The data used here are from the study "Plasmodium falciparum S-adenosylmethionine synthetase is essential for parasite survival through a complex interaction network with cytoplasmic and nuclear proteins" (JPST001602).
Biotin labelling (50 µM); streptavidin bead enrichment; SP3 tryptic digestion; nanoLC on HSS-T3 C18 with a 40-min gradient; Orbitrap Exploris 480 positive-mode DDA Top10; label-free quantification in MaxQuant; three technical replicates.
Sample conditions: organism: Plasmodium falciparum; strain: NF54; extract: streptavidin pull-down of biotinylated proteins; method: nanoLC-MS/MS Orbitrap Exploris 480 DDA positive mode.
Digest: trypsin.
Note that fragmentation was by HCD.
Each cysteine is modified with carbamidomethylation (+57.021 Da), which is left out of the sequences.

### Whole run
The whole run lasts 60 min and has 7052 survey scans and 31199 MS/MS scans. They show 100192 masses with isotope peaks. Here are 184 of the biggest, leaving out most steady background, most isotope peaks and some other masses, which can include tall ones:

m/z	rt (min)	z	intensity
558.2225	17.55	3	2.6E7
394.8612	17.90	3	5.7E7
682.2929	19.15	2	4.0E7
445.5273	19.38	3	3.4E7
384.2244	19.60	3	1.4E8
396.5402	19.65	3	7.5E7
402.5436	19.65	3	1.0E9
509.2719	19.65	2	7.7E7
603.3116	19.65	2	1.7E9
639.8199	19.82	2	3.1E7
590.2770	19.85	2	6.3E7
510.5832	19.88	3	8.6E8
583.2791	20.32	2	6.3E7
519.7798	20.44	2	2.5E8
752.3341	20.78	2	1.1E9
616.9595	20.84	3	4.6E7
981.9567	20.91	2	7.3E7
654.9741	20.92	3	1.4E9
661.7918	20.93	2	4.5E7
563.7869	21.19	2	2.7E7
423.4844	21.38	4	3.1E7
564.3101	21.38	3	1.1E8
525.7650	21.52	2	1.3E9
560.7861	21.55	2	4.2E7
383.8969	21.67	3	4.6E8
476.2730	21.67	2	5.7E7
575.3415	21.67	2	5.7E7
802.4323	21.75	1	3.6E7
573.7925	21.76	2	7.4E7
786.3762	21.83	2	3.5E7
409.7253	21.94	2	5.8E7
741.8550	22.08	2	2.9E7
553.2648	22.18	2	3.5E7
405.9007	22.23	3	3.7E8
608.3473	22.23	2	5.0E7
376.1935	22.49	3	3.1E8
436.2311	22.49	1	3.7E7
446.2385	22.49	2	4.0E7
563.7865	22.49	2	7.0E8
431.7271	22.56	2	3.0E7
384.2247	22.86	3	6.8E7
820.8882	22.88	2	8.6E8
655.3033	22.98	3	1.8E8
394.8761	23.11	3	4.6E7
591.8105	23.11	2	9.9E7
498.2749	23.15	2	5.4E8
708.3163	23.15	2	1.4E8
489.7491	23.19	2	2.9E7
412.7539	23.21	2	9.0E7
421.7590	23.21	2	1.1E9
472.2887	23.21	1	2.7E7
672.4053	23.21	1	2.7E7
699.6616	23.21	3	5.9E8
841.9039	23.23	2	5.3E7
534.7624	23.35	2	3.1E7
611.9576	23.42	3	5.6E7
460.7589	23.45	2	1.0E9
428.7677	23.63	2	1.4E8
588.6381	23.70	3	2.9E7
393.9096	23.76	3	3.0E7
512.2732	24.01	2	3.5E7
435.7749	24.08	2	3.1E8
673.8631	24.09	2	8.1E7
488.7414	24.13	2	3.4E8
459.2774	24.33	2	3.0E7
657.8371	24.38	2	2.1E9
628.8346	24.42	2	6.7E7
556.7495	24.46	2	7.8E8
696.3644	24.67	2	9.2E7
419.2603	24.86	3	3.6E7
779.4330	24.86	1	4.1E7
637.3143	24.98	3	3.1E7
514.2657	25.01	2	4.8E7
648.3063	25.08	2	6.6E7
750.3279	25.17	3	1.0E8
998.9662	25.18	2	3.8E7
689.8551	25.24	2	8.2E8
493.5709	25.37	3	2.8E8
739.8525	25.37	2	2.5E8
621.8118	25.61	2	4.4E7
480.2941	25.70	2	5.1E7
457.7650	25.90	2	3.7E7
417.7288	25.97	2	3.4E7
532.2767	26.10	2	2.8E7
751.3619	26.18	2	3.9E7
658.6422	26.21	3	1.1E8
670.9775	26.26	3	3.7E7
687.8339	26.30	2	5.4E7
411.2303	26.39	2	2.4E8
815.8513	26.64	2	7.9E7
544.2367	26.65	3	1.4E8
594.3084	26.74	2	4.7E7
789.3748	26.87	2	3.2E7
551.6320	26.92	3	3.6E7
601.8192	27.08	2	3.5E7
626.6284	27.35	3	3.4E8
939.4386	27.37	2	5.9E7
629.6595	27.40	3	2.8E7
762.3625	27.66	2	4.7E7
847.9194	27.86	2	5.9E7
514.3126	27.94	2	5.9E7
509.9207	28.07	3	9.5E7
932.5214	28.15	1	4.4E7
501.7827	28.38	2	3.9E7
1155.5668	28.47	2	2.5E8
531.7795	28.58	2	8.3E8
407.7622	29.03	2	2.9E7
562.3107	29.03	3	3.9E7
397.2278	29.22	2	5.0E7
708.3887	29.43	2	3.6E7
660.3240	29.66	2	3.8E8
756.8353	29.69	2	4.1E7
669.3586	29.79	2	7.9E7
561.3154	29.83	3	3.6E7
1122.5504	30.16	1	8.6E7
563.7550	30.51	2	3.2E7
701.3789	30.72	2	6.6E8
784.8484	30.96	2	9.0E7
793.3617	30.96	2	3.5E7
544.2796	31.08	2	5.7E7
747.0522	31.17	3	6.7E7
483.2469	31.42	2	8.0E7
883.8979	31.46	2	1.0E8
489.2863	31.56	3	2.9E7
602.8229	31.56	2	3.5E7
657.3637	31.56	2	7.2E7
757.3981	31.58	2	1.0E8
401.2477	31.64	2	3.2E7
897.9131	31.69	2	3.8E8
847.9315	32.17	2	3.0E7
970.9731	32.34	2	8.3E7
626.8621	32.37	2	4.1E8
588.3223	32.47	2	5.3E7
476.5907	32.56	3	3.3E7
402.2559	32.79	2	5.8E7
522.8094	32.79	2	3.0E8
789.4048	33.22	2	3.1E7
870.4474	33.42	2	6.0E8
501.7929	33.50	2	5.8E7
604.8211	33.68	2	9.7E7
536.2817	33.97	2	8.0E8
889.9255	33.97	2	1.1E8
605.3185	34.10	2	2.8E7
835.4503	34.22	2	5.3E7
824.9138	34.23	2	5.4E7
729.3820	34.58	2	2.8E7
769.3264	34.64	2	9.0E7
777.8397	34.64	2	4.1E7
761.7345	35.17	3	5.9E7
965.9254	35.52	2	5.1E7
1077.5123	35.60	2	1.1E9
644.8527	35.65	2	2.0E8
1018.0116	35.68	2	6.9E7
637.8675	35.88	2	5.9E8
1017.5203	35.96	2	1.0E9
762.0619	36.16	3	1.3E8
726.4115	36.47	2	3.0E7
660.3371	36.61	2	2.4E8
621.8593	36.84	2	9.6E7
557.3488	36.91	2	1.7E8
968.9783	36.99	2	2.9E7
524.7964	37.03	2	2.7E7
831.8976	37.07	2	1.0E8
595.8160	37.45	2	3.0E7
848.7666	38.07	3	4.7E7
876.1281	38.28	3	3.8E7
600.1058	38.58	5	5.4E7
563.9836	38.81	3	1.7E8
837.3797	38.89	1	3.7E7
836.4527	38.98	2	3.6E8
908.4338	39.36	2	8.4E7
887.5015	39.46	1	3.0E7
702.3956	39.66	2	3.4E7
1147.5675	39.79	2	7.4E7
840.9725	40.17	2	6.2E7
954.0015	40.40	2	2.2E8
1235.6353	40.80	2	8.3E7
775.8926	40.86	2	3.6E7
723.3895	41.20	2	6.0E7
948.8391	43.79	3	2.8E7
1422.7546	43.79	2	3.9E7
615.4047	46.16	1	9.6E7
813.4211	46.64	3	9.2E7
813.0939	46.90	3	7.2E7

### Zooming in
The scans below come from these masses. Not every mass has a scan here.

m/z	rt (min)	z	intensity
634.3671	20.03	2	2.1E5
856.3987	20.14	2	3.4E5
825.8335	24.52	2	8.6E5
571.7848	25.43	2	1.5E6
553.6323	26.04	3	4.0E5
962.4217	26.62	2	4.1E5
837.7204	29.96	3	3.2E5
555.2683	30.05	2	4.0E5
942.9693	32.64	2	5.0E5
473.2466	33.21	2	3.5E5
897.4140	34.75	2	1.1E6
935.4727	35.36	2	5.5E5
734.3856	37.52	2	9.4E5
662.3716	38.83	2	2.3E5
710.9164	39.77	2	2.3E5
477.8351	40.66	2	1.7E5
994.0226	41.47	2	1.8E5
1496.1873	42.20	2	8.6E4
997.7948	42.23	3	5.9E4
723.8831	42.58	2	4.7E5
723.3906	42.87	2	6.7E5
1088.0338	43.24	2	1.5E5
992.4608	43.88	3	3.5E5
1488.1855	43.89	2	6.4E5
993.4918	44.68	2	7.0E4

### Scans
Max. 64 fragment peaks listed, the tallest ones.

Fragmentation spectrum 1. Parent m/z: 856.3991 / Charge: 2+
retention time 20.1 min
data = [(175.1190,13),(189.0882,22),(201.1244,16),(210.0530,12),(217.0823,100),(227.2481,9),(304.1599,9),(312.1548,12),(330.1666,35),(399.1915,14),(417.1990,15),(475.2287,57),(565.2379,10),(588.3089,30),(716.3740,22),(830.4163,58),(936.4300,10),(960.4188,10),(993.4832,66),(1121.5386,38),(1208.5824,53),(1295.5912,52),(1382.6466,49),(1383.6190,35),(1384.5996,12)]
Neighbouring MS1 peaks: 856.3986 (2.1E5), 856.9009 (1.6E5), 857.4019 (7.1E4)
ID: SELSSSQYNQIGNER (confidence 99%)
Interpreted peaks: 175.1190 -> y1, 189.0882 -> a2, 201.1244 -> int. LS, 217.0823 -> b2, 304.1599 -> y2, 312.1548 -> b3-H2O, 330.1666 -> b3, 399.1915 -> b4-H2O, 417.1990 -> b4, 475.2287 -> y4, 588.3089 -> y5, 716.3740 -> y6, 830.4163 -> y7, 993.4832 -> y8, 1121.5386 -> y9, 1208.5824 -> y10, 1295.5912 -> y11, 1382.6466 -> y12

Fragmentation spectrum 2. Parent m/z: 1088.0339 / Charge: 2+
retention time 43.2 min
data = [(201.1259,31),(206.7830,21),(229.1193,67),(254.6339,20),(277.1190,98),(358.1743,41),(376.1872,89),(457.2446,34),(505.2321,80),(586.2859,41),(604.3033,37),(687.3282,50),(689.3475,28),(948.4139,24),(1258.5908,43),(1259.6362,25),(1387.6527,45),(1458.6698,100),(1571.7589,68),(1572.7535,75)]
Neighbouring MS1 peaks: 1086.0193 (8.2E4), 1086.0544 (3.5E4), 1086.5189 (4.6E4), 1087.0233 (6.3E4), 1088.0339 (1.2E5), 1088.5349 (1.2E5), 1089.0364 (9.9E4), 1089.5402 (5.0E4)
ID: EVFEVLAENTENITEYFK (confidence 99%)
Interpreted peaks: 201.1259 -> a2, 229.1193 -> b2, 277.1190 -> int. FE, 358.1743 -> b3-H2O, 376.1872 -> b3, 457.2446 -> y3, 505.2321 -> b4, 586.2859 -> y4, 604.3033 -> b5, 687.3282 -> y5, 1258.5908 -> y10, 1387.6527 -> y11, 1458.6698 -> y12, 1571.7589 -> y13, 1572.7535 -> b14-NH3

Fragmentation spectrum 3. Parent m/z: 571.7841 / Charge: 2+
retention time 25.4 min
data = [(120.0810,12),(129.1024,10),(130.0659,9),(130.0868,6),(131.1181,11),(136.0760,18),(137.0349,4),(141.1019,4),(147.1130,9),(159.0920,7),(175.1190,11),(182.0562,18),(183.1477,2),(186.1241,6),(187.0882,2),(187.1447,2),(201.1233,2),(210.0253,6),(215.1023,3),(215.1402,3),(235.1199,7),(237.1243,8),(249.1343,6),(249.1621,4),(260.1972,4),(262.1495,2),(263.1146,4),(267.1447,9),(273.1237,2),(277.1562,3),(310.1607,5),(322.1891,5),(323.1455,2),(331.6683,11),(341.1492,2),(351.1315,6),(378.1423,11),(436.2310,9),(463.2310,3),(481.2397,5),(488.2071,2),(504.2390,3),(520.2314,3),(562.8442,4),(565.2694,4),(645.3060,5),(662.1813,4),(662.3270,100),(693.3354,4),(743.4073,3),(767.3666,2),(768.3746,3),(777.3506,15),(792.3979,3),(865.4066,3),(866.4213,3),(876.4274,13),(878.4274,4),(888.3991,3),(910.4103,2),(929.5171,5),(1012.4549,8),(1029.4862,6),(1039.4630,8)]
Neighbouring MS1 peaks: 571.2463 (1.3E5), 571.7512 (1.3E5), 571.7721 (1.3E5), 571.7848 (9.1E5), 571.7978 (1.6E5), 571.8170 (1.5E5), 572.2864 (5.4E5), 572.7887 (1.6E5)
ID: unknown

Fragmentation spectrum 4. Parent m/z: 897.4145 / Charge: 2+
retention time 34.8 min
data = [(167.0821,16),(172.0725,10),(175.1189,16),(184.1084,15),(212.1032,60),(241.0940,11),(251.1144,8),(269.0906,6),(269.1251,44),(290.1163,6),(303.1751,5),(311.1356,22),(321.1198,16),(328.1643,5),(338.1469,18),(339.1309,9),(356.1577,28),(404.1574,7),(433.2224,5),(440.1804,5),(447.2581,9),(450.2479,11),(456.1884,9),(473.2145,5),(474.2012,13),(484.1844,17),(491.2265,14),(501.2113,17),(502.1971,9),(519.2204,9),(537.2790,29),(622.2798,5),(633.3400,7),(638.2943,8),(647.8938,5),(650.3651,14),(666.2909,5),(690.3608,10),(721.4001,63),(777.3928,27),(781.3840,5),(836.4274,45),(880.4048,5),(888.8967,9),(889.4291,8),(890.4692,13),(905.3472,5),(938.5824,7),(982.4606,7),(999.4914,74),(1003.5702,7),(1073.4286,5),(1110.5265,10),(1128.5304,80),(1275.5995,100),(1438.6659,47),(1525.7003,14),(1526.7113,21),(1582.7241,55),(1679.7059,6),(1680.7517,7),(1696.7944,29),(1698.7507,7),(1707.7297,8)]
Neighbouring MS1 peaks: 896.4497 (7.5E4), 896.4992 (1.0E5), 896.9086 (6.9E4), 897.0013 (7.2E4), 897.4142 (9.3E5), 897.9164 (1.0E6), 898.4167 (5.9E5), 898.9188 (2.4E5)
ID: PNGSYFEYDALSFGAR (confidence 99%)
Interpreted peaks: 172.0725 -> int. NG, 175.1189 -> y1, 184.1084 -> a2, 212.1032 -> b2, 251.1144 -> b3-H2O, 269.1251 -> b3, 303.1751 -> y3, 328.1643 -> a4, 338.1469 -> b4-H2O, 339.1309 -> b4-NH3, 356.1577 -> b4, 433.2224 -> y4-NH3, 440.1804 -> int. YFE, 450.2479 -> y4, 491.2265 -> a5, 501.2113 -> b5-H2O, 502.1971 -> b5-NH3, 519.2204 -> b5, 537.2790 -> y5, 633.3400 -> y6-NH3, 638.2943 -> a6, 650.3651 -> y6, 666.2909 -> b6, 721.4001 -> y7, 836.4274 -> y8, 888.8967 -> p-NH3 2+, 982.4606 -> y9-NH3, 999.4914 -> y9, 1073.4286 -> b9, 1110.5265 -> y10-H2O, 1128.5304 -> y10, 1275.5995 -> y11, 1438.6659 -> y12, 1525.7003 -> y13, 1526.7113 -> y13 13C, 1582.7241 -> y14

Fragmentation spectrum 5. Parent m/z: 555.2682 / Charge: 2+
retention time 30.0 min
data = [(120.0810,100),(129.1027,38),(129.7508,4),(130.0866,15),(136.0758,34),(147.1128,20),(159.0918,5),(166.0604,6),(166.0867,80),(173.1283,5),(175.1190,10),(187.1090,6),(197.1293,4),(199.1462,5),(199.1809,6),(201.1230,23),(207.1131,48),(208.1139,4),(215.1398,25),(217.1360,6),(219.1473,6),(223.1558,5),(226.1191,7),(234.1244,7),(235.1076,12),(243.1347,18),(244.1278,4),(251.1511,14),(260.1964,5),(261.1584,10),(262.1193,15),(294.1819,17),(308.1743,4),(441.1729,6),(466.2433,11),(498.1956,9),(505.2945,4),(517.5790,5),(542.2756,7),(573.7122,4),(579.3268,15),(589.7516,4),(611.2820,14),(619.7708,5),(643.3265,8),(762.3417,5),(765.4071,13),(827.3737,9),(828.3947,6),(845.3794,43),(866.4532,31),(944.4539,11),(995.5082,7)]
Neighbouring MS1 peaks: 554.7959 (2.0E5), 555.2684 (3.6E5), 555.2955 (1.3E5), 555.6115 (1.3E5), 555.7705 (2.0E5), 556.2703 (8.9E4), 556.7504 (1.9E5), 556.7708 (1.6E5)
ID: SFIGHTSDVF (confidence 99%)
Interpreted peaks: 120.0810 -> imm(F), 166.0867 -> y1, 207.1131 -> a2, 208.1139 -> a2 13C, 235.1076 -> b2, 261.1584 -> int. FI, 308.1743 -> int. IGH, 441.1729 -> int. HTSD, 542.2756 -> b5, 643.3265 -> b6, 762.3417 -> y7, 827.3737 -> b8-H2O, 845.3794 -> b8, 944.4539 -> b9

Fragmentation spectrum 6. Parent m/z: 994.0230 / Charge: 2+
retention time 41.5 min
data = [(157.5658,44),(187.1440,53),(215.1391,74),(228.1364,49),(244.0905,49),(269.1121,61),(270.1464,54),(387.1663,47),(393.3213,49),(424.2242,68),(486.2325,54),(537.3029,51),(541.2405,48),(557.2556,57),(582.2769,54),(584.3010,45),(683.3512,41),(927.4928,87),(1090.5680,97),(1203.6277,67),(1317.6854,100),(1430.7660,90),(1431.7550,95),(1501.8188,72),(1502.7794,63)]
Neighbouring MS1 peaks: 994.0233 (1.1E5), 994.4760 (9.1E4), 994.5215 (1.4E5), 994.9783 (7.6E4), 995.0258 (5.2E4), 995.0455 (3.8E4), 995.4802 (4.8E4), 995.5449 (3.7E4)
ID: VSNNAALNLYYNLLNYK (confidence 99%)
Interpreted peaks: 228.1364 -> int. LN, 424.2242 -> y3, 486.2325 -> b5, 537.3029 -> y4, 927.4928 -> y7, 1090.5680 -> y8, 1203.6277 -> y9, 1317.6854 -> y10, 1430.7660 -> y11, 1501.8188 -> y12

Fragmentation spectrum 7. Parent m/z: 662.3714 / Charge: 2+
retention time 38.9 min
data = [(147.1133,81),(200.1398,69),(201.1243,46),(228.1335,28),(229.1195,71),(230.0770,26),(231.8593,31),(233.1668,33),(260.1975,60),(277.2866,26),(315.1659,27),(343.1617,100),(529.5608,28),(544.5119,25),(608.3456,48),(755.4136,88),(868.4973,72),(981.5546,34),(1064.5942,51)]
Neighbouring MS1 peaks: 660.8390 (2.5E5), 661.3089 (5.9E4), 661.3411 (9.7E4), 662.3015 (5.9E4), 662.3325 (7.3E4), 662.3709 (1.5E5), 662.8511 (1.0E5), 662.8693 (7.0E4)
ID: IDNIIFFSNLK (confidence 99%)
Interpreted peaks: 147.1133 -> y1, 200.1398 -> int. NI-CO, 201.1243 -> a2, 228.1335 -> int. NI, 229.1195 -> b2, 230.0770 -> int. DN, 260.1975 -> y2, 315.1659 -> a3, 343.1617 -> b3, 608.3456 -> y5, 755.4136 -> y6, 868.4973 -> y7

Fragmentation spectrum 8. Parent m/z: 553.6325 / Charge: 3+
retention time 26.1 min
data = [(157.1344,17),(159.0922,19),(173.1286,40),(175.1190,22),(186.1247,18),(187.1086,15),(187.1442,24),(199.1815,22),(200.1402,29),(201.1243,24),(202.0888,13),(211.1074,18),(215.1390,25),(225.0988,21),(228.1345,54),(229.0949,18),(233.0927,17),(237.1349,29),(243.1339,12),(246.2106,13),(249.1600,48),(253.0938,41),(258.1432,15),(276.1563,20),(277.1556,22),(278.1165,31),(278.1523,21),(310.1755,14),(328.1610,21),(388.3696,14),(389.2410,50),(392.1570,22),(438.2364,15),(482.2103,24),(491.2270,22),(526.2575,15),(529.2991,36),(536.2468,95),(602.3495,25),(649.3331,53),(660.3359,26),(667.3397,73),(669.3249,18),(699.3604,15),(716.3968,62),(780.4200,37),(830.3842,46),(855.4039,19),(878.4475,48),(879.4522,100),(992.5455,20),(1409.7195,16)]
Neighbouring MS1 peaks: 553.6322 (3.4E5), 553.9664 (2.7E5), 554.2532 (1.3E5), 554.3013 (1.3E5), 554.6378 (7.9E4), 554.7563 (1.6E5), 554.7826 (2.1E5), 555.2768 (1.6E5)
ID: VHSETILYNNVIEK (confidence 99%)
Interpreted peaks: 237.1349 -> b2, 258.1432 -> y2-H2O, 276.1563 -> y2, 328.1610 -> int. NNV, 389.2410 -> y3, 392.1570 -> int. YNN, 491.2270 -> int. YNNV, 536.2468 -> b5-H2O, 602.3495 -> y5, 649.3331 -> b6-H2O, 667.3397 -> b6, 699.3604 -> y6-NH3, 716.3968 -> y6, 780.4200 -> b7, 879.4522 -> y7, 992.5455 -> y8

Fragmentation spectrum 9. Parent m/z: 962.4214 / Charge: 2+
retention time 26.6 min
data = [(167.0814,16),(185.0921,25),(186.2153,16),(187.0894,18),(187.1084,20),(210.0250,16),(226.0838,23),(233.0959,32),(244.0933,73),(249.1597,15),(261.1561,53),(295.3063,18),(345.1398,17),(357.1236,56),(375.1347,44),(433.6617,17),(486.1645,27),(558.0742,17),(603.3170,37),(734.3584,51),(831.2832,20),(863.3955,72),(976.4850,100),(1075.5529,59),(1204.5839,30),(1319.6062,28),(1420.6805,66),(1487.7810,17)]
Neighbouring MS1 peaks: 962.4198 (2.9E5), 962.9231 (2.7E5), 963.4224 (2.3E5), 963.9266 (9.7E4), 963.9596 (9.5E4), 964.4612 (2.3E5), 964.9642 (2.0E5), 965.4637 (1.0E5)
ID: EMNETDEVIEMNEVNK (confidence 95%)
Interpreted peaks: 226.0838 -> int. NE-H2O, 233.0959 -> a2, 244.0933 -> int. NE, 261.1561 -> y2, 345.1398 -> int. NET, 357.1236 -> b3-H2O, 375.1347 -> b3, 486.1645 -> b4-H2O, 603.3170 -> y5, 734.3584 -> y6, 831.2832 -> b7-H2O, 863.3955 -> y7, 976.4850 -> y8, 1075.5529 -> y9, 1204.5839 -> y10, 1319.6062 -> y11, 1420.6805 -> y12

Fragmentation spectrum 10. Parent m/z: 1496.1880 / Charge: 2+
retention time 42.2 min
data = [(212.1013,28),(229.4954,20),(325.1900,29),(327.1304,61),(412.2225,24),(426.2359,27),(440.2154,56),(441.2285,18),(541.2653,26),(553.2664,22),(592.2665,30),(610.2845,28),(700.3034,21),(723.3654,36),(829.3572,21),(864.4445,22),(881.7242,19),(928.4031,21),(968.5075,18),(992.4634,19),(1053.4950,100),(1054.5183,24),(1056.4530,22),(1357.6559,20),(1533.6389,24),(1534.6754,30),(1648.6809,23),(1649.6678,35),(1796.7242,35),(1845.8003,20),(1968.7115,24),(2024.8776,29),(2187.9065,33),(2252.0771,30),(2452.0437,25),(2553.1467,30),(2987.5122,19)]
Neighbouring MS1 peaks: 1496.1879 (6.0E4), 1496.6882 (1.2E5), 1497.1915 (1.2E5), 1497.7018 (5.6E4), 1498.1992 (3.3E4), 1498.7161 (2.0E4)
ID: DPNITSINLDLFDANYEQDLM(ox)DYQK (confidence 90%)
Interpreted peaks: 325.1900 -> int. PNI, 327.1304 -> b3, 412.2225 -> a4, 426.2359 -> int. PNIT, 440.2154 -> b4, 541.2653 -> b5, 553.2664 -> y4, 610.2845 -> b6-H2O, 700.3034 -> y5, 723.3654 -> b7-H2O, 928.4031 -> y7, 968.5075 -> b9, 1056.4530 -> y8, 1533.6389 -> y12, 1648.6809 -> y13

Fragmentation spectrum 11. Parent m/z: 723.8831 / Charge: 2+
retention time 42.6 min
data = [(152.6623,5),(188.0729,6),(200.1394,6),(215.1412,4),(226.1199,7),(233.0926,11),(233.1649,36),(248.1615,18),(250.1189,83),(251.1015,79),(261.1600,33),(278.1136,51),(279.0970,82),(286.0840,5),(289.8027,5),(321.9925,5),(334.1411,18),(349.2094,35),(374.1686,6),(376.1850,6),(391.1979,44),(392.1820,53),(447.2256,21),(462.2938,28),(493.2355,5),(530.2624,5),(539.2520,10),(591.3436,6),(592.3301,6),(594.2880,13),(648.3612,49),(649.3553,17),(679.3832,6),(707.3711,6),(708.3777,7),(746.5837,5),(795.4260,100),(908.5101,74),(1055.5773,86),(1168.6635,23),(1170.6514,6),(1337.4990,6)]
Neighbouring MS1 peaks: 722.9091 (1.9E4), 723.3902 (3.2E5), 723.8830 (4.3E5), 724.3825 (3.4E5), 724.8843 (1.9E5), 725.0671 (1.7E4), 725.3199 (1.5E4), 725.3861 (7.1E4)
ID: N(deam)YIFIFGEITTK (confidence 95%)
Interpreted peaks: 215.1412 -> int. IT, 233.1649 -> int. IF-CO, 248.1615 -> y2, 251.1015 -> a2, 261.1600 -> int. IF, 279.0970 -> b2, 334.1411 -> int. FGE, 349.2094 -> y3, 374.1686 -> b3-H2O, 392.1820 -> b3, 447.2256 -> int. IFGE, 462.2938 -> y4, 539.2520 -> b4, 648.3612 -> y6, 795.4260 -> y7, 908.5101 -> y8, 1055.5773 -> y9, 1168.6635 -> y10

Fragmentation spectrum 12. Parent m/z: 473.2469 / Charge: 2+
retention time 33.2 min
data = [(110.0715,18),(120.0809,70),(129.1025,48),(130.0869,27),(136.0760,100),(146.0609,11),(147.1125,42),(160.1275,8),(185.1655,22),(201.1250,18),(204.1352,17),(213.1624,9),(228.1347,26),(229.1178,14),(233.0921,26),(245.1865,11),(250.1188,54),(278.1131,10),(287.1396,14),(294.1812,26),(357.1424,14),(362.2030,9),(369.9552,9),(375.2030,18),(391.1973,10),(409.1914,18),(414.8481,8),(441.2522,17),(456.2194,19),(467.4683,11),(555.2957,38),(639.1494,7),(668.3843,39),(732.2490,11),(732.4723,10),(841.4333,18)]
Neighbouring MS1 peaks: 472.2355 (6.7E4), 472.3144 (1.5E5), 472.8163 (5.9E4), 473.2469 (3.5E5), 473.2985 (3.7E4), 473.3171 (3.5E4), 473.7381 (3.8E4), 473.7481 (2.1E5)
ID: NYLNFFK (confidence 99%)
Interpreted peaks: 120.0809 -> imm(F), 129.1025 -> y1-H2O, 130.0869 -> y1-NH3, 136.0760 -> imm(Y), 147.1125 -> y1, 228.1347 -> int. LN, 250.1188 -> a2, 278.1131 -> b2, 294.1812 -> y2, 375.2030 -> int. LNF, 391.1973 -> b3, 441.2522 -> y3, 555.2957 -> y4, 668.3843 -> y5

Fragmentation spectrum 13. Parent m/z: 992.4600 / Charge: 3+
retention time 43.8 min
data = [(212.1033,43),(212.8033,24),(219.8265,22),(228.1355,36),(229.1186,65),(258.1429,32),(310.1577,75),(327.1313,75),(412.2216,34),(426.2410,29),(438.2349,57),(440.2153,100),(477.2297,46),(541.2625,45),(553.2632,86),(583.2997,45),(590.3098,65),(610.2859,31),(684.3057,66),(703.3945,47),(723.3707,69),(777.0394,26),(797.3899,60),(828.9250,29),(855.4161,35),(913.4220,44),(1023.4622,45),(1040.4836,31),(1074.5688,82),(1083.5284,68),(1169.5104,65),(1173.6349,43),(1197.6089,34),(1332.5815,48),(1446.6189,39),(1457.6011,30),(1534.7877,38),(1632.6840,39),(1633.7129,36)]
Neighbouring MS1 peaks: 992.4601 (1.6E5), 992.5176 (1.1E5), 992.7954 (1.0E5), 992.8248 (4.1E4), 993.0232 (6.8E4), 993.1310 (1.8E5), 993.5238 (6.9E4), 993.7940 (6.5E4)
Against scan 10, the neutral mass is about 16.00 Da lighter. Recurring here: scan 10's b3, b4, b5 and y4. Moved by the same mass: that scan's y5 to 684.3057, y13 to 1632.6840.
ID: DPNITSINLDLFDANYEQDLMDYQK (confidence 99%)
Interpreted peaks: 212.1033 -> int. PN, 228.1355 -> int. NI, 229.1186 -> int. LD, 258.1429 -> y2-NH3, 327.1313 -> b3, 412.2216 -> a4, 438.2349 -> y3, 440.2153 -> b4, 541.2625 -> b5, 553.2632 -> y4, 610.2859 -> b6-H2O, 684.3057 -> y5, 723.3707 -> b7-H2O, 797.3899 -> y6, 855.4161 -> b8, 1023.4622 -> y8-NH3, 1040.4836 -> y8, 1083.5284 -> b10, 1169.5104 -> y9, 1332.5815 -> y10, 1446.6189 -> y11, 1632.6840 -> y13

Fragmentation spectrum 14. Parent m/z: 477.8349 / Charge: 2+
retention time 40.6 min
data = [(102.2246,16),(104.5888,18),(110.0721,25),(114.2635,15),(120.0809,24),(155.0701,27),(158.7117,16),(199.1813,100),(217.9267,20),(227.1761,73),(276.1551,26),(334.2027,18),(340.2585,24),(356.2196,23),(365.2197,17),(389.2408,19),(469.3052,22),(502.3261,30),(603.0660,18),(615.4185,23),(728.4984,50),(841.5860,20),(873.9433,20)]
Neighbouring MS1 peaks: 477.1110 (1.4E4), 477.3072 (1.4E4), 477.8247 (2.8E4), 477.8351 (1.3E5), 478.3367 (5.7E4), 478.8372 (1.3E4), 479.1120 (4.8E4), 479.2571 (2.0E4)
ID: ILLLLLEK (confidence 75%); else ILLIIIEK (confidence 20%)
Interpreted peaks (best match): 199.1813 -> a2, 227.1761 -> b2, 276.1551 -> y2, 340.2585 -> b3, 356.2196 -> int. LLE, 389.2408 -> y3, 469.3052 -> int. LLLE, 502.3261 -> y4, 615.4185 -> y5, 728.4984 -> y6, 841.5860 -> y7

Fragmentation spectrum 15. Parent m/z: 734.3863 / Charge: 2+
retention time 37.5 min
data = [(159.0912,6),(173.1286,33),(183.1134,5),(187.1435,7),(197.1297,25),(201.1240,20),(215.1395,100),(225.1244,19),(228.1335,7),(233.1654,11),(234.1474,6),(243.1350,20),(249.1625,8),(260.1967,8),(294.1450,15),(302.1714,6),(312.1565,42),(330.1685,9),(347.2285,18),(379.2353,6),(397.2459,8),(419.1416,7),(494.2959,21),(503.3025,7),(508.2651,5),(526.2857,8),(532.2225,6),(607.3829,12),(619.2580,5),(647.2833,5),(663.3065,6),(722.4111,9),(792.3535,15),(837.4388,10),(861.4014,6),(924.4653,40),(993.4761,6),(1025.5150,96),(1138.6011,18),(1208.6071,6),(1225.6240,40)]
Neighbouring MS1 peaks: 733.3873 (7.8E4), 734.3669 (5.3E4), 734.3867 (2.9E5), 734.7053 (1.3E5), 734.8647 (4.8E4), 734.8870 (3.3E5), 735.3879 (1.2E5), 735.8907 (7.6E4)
ID: ELSITSDDIFSLK (confidence 99%)
Interpreted peaks: 173.1286 -> int. LS-CO, 183.1134 -> int. LS-H2O, 201.1240 -> int. LS, 215.1395 -> a2, 225.1244 -> b2-H2O, 243.1350 -> b2, 260.1967 -> y2, 302.1714 -> a3, 312.1565 -> b3-H2O, 330.1685 -> b3, 347.2285 -> y3, 419.1416 -> int. TSDD, 494.2959 -> y4, 526.2857 -> b5-H2O, 607.3829 -> y5, 722.4111 -> y6, 837.4388 -> y7, 924.4653 -> y8, 1025.5150 -> y9, 1138.6011 -> y10, 1208.6071 -> y11-NH3, 1225.6240 -> y11

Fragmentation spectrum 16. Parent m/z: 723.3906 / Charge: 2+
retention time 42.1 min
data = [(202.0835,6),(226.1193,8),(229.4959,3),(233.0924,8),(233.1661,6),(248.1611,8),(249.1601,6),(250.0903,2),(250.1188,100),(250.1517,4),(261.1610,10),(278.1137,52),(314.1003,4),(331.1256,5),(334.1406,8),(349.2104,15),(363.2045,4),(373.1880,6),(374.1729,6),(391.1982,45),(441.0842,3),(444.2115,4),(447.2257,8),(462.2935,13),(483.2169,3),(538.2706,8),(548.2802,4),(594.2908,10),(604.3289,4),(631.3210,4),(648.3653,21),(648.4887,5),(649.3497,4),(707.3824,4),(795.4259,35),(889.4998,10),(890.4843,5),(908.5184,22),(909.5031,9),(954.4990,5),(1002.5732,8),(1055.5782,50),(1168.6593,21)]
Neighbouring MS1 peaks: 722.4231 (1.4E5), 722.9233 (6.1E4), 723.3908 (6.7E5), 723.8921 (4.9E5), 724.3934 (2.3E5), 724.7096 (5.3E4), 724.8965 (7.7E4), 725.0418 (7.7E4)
Against scan 11, this peptide measures about 0.99 Da lighter. Shared peaks include that scan's y2, y3, y4, y6, y7, y8, y9 and y10. Moved by the same mass: that scan's b2 to 278.1137, b3 to 391.1982, b4 to 538.2706.
ID: NYIFIFGEITTK (confidence 99%)
Interpreted peaks: 233.1661 -> int. IF-CO, 248.1611 -> y2, 250.1188 -> a2, 261.1610 -> int. IF, 278.1137 -> b2, 334.1406 -> int. FGE, 349.2104 -> y3, 363.2045 -> a3, 373.1880 -> b3-H2O, 374.1729 -> b3-NH3, 391.1982 -> b3, 447.2257 -> int. IFGE, 462.2935 -> y4, 538.2706 -> b4, 648.3653 -> y6, 795.4259 -> y7, 908.5184 -> y8, 1055.5782 -> y9, 1168.6593 -> y10

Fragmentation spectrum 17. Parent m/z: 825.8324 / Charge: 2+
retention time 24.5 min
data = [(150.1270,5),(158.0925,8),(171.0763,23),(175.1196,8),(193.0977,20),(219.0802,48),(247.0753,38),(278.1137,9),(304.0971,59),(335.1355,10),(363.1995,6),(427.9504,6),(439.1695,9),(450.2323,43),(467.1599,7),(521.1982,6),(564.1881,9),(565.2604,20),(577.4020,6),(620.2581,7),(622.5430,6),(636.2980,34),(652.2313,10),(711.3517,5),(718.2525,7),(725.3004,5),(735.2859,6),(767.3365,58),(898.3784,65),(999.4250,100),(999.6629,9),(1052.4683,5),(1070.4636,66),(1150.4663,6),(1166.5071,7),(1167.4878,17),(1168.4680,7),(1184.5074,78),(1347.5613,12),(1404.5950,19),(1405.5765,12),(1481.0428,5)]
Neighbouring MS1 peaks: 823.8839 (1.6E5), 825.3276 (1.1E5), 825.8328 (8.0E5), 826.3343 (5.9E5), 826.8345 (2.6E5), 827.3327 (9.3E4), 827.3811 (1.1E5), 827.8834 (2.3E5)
ID: DMGYNATMMADSTSR (confidence 99%)
Interpreted peaks: 158.0925 -> y1-NH3, 175.1196 -> y1, 219.0802 -> a2, 247.0753 -> b2, 278.1137 -> int. YN, 304.0971 -> b3, 335.1355 -> int. GYN, 363.1995 -> y3, 439.1695 -> a4, 450.2323 -> y4, 467.1599 -> b4, 565.2604 -> y5, 636.2980 -> y6, 735.2859 -> b7-H2O, 767.3365 -> y7, 898.3784 -> y8, 999.4250 -> y9, 1070.4636 -> y10, 1166.5071 -> y11-H2O, 1167.4878 -> y11-NH3, 1184.5074 -> y11, 1347.5613 -> y12, 1404.5950 -> y13

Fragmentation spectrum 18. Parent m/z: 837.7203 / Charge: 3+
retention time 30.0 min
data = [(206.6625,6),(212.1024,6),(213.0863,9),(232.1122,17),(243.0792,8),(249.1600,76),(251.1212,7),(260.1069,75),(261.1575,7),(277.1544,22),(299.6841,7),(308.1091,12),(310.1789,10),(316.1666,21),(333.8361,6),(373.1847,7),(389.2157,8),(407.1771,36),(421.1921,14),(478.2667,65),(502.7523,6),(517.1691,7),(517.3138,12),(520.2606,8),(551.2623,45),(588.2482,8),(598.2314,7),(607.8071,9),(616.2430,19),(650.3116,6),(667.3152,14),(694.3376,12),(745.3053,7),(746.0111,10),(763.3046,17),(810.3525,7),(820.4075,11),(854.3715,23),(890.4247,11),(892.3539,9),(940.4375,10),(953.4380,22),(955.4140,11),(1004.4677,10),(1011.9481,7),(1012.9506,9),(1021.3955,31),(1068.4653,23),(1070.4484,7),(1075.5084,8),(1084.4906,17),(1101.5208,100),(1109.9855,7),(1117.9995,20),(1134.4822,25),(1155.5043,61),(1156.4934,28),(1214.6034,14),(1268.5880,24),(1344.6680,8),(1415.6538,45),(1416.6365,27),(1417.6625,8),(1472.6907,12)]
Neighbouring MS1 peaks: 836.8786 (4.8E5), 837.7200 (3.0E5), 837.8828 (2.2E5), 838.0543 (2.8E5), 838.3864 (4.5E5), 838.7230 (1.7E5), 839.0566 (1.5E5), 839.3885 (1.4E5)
ID: YLPDGSCVFEEIPNEEDKNQK (confidence 90%)
Interpreted peaks: 249.1600 -> a2, 277.1544 -> b2, 389.2157 -> y3, 517.1691 -> int. PDGSC, 517.3138 -> y4, 551.2623 -> y9 2+, 607.8071 -> y10 2+, 616.2430 -> int. PDGSCV, 890.4247 -> y7, 1004.4677 -> y8, 1084.4906 -> y9-NH3, 1101.5208 -> y9, 1109.9855 -> b19-H2O 2+, 1117.9995 -> y19 2+, 1214.6034 -> y10, 1472.6907 -> y12
Probably mixed in: VCFLSDVCSEPAYK, charge 2, m/z 837.88; its peaks: 260.1069 -> b2, 310.1789 -> y2, 407.1771 -> b3, 478.2667 -> y4, 520.2606 -> b4, 854.3715 -> y7, 953.4380 -> y8, 1068.4653 -> y9, 1155.5043 -> y10, 1268.5880 -> y11, 1415.6538 -> y12

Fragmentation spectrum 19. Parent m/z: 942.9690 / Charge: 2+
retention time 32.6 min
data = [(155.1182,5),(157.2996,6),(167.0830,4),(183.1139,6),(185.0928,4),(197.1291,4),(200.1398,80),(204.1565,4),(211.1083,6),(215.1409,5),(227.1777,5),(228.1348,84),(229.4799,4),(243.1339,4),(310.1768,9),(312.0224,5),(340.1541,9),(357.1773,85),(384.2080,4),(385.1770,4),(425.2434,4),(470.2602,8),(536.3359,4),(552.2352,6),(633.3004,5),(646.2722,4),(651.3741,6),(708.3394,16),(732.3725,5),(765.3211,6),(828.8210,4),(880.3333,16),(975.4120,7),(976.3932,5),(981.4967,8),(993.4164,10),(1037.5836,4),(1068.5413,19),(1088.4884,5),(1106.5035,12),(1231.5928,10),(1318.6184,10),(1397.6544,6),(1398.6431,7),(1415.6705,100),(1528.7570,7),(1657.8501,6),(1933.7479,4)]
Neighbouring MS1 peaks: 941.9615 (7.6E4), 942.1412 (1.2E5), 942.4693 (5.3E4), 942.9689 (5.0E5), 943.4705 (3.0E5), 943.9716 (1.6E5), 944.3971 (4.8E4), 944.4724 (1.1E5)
ID: NIELPSYSSNEDLIYK (confidence 99%)
Interpreted peaks: 167.0830 -> int. PS-H2O, 185.0928 -> int. PS, 200.1398 -> a2, 211.1083 -> b2-NH3, 215.1409 -> int. IE-CO, 227.1777 -> int. LI, 228.1348 -> b2, 243.1339 -> int. IE, 310.1768 -> y2, 340.1541 -> b3-NH3, 357.1773 -> b3, 470.2602 -> b4, 651.3741 -> y5, 708.3394 -> y12 2+, 981.4967 -> y8, 1088.4884 -> b10-NH3, 1231.5928 -> y10, 1318.6184 -> y11, 1397.6544 -> y12-H2O, 1398.6431 -> y12-NH3, 1415.6705 -> y12, 1528.7570 -> y13

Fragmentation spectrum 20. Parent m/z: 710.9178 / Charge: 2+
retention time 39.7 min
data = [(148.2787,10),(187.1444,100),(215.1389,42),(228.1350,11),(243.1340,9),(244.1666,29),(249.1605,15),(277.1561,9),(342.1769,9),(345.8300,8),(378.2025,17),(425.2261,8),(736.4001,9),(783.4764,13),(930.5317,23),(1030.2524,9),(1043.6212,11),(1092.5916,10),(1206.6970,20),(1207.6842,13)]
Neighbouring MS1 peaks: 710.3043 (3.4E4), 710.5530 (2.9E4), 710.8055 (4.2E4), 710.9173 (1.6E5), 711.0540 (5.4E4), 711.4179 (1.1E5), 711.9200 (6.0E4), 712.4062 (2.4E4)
ID: TIYLFVNNIVPK (confidence 90%)
Interpreted peaks: 187.1444 -> a2, 215.1389 -> b2, 228.1350 -> int. NI, 244.1666 -> y2, 249.1605 -> int. IY-CO, 277.1561 -> int. IY, 342.1769 -> int. NNI, 378.2025 -> b3, 783.4764 -> y7, 930.5317 -> y8, 1043.6212 -> y9, 1206.6970 -> y10

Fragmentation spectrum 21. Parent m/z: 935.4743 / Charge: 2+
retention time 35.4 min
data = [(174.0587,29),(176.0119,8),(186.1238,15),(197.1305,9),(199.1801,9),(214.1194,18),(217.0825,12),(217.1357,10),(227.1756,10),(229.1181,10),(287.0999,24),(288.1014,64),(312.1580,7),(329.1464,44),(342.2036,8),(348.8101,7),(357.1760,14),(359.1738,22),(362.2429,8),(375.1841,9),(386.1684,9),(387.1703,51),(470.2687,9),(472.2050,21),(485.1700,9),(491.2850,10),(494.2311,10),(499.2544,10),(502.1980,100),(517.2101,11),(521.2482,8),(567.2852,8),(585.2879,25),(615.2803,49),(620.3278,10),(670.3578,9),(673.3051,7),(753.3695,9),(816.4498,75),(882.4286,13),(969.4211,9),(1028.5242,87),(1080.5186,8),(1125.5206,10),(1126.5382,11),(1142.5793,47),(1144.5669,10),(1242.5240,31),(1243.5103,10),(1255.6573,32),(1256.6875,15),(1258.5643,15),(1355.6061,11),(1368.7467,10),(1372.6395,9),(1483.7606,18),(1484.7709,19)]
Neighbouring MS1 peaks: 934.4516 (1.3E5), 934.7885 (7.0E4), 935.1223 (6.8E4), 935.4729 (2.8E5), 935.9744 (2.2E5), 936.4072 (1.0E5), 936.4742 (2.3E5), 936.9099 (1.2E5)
ID: (ac)-MNVDLLNPDPVEESKK (confidence 99%)
Interpreted peaks: 174.0587 -> b1, 186.1238 -> int. NV-CO, 197.1305 -> int. PV, 199.1801 -> int. LL-CO, 214.1194 -> int. NV, 217.0825 -> int. ES, 227.1756 -> int. LL, 229.1181 -> int. DL, 288.1014 -> b2, 312.1580 -> int. DPV, 329.1464 -> int. NVD, 342.2036 -> int. DLL, 359.1738 -> a3, 362.2429 -> y3, 387.1703 -> b3, 485.1700 -> b4-NH3, 491.2850 -> y4, 502.1980 -> b4, 615.2803 -> b5, 620.3278 -> y5, 816.4498 -> y7, 1028.5242 -> y9, 1142.5793 -> y10, 1255.6573 -> y11, 1368.7467 -> y12, 1483.7606 -> y13, 1484.7709 -> y13 13C

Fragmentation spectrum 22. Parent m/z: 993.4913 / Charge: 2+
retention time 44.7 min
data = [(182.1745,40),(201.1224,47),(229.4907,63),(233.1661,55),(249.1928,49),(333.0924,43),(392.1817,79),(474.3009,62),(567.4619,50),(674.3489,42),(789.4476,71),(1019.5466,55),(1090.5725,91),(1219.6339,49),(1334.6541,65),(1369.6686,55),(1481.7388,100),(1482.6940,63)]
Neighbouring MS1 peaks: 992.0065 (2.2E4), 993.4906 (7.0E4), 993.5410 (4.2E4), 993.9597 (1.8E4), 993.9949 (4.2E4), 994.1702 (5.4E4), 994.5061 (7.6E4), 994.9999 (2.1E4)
ID: DIYIFDEATESLDLVSR (confidence 99%)
Interpreted peaks: 201.1224 -> a2, 392.1817 -> b3, 474.3009 -> y4, 789.4476 -> y7, 1019.5466 -> y9, 1090.5725 -> y10, 1219.6339 -> y11, 1334.6541 -> y12, 1481.7388 -> y13

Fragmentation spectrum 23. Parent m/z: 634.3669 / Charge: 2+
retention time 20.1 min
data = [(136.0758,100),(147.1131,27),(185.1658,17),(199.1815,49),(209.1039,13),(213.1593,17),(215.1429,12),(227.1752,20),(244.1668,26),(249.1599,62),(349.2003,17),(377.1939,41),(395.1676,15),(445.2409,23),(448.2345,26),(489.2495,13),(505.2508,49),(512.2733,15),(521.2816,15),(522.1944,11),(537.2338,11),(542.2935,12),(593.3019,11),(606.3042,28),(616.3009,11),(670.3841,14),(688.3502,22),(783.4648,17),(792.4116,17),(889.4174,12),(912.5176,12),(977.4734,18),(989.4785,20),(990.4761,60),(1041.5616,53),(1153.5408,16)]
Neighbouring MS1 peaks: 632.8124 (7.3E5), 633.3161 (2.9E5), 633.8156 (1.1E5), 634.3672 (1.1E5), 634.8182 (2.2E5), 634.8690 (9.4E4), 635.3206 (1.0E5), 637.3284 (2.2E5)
ID: IIEELKNPSPK (confidence 99%)
Interpreted peaks: 147.1131 -> y1, 199.1815 -> a2, 227.1752 -> b2, 244.1668 -> y2, 512.2733 -> y9-H2O 2+, 521.2816 -> y9 2+, 542.2935 -> y5, 670.3841 -> y6, 783.4648 -> y7, 912.5176 -> y8, 1041.5616 -> y9

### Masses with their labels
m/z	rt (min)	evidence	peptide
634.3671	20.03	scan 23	IIEELKNPSPK
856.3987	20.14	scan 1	SELSSSQYNQIGNER
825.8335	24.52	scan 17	DMGYNATMMADSTSR
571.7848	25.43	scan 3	not assigned
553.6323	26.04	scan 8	VHSETILYNNVIEK
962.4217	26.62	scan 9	EMNETDEVIEMNEVNK
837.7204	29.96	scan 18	YLPDGSCVFEEIPNEEDKNQK
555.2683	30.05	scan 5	SFIGHTSDVF
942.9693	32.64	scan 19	NIELPSYSSNEDLIYK
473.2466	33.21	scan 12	NYLNFFK
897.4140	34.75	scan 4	PNGSYFEYDALSFGAR
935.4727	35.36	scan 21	(ac)-MNVDLLNPDPVEESKK
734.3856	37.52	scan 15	ELSITSDDIFSLK
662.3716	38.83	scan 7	IDNIIFFSNLK
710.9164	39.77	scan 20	TIYLFVNNIVPK
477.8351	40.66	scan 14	ILLLLLEK (I or L uncertain)
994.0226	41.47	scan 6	VSNNAALNLYYNLLNYK
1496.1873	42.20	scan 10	DPNITSINLDLFDANYEQDLM(ox)DYQK
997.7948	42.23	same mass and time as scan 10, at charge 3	DPNITSINLDLFDANYEQDLM(ox)DYQK
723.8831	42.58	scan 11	N(deam)YIFIFGEITTK
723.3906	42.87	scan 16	NYIFIFGEITTK
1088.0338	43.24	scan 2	EVFEVLAENTENITEYFK
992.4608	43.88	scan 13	DPNITSINLDLFDANYEQDLMDYQK
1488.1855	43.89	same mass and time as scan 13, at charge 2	DPNITSINLDLFDANYEQDLMDYQK
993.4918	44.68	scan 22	DIYIFDEATESLDLVSR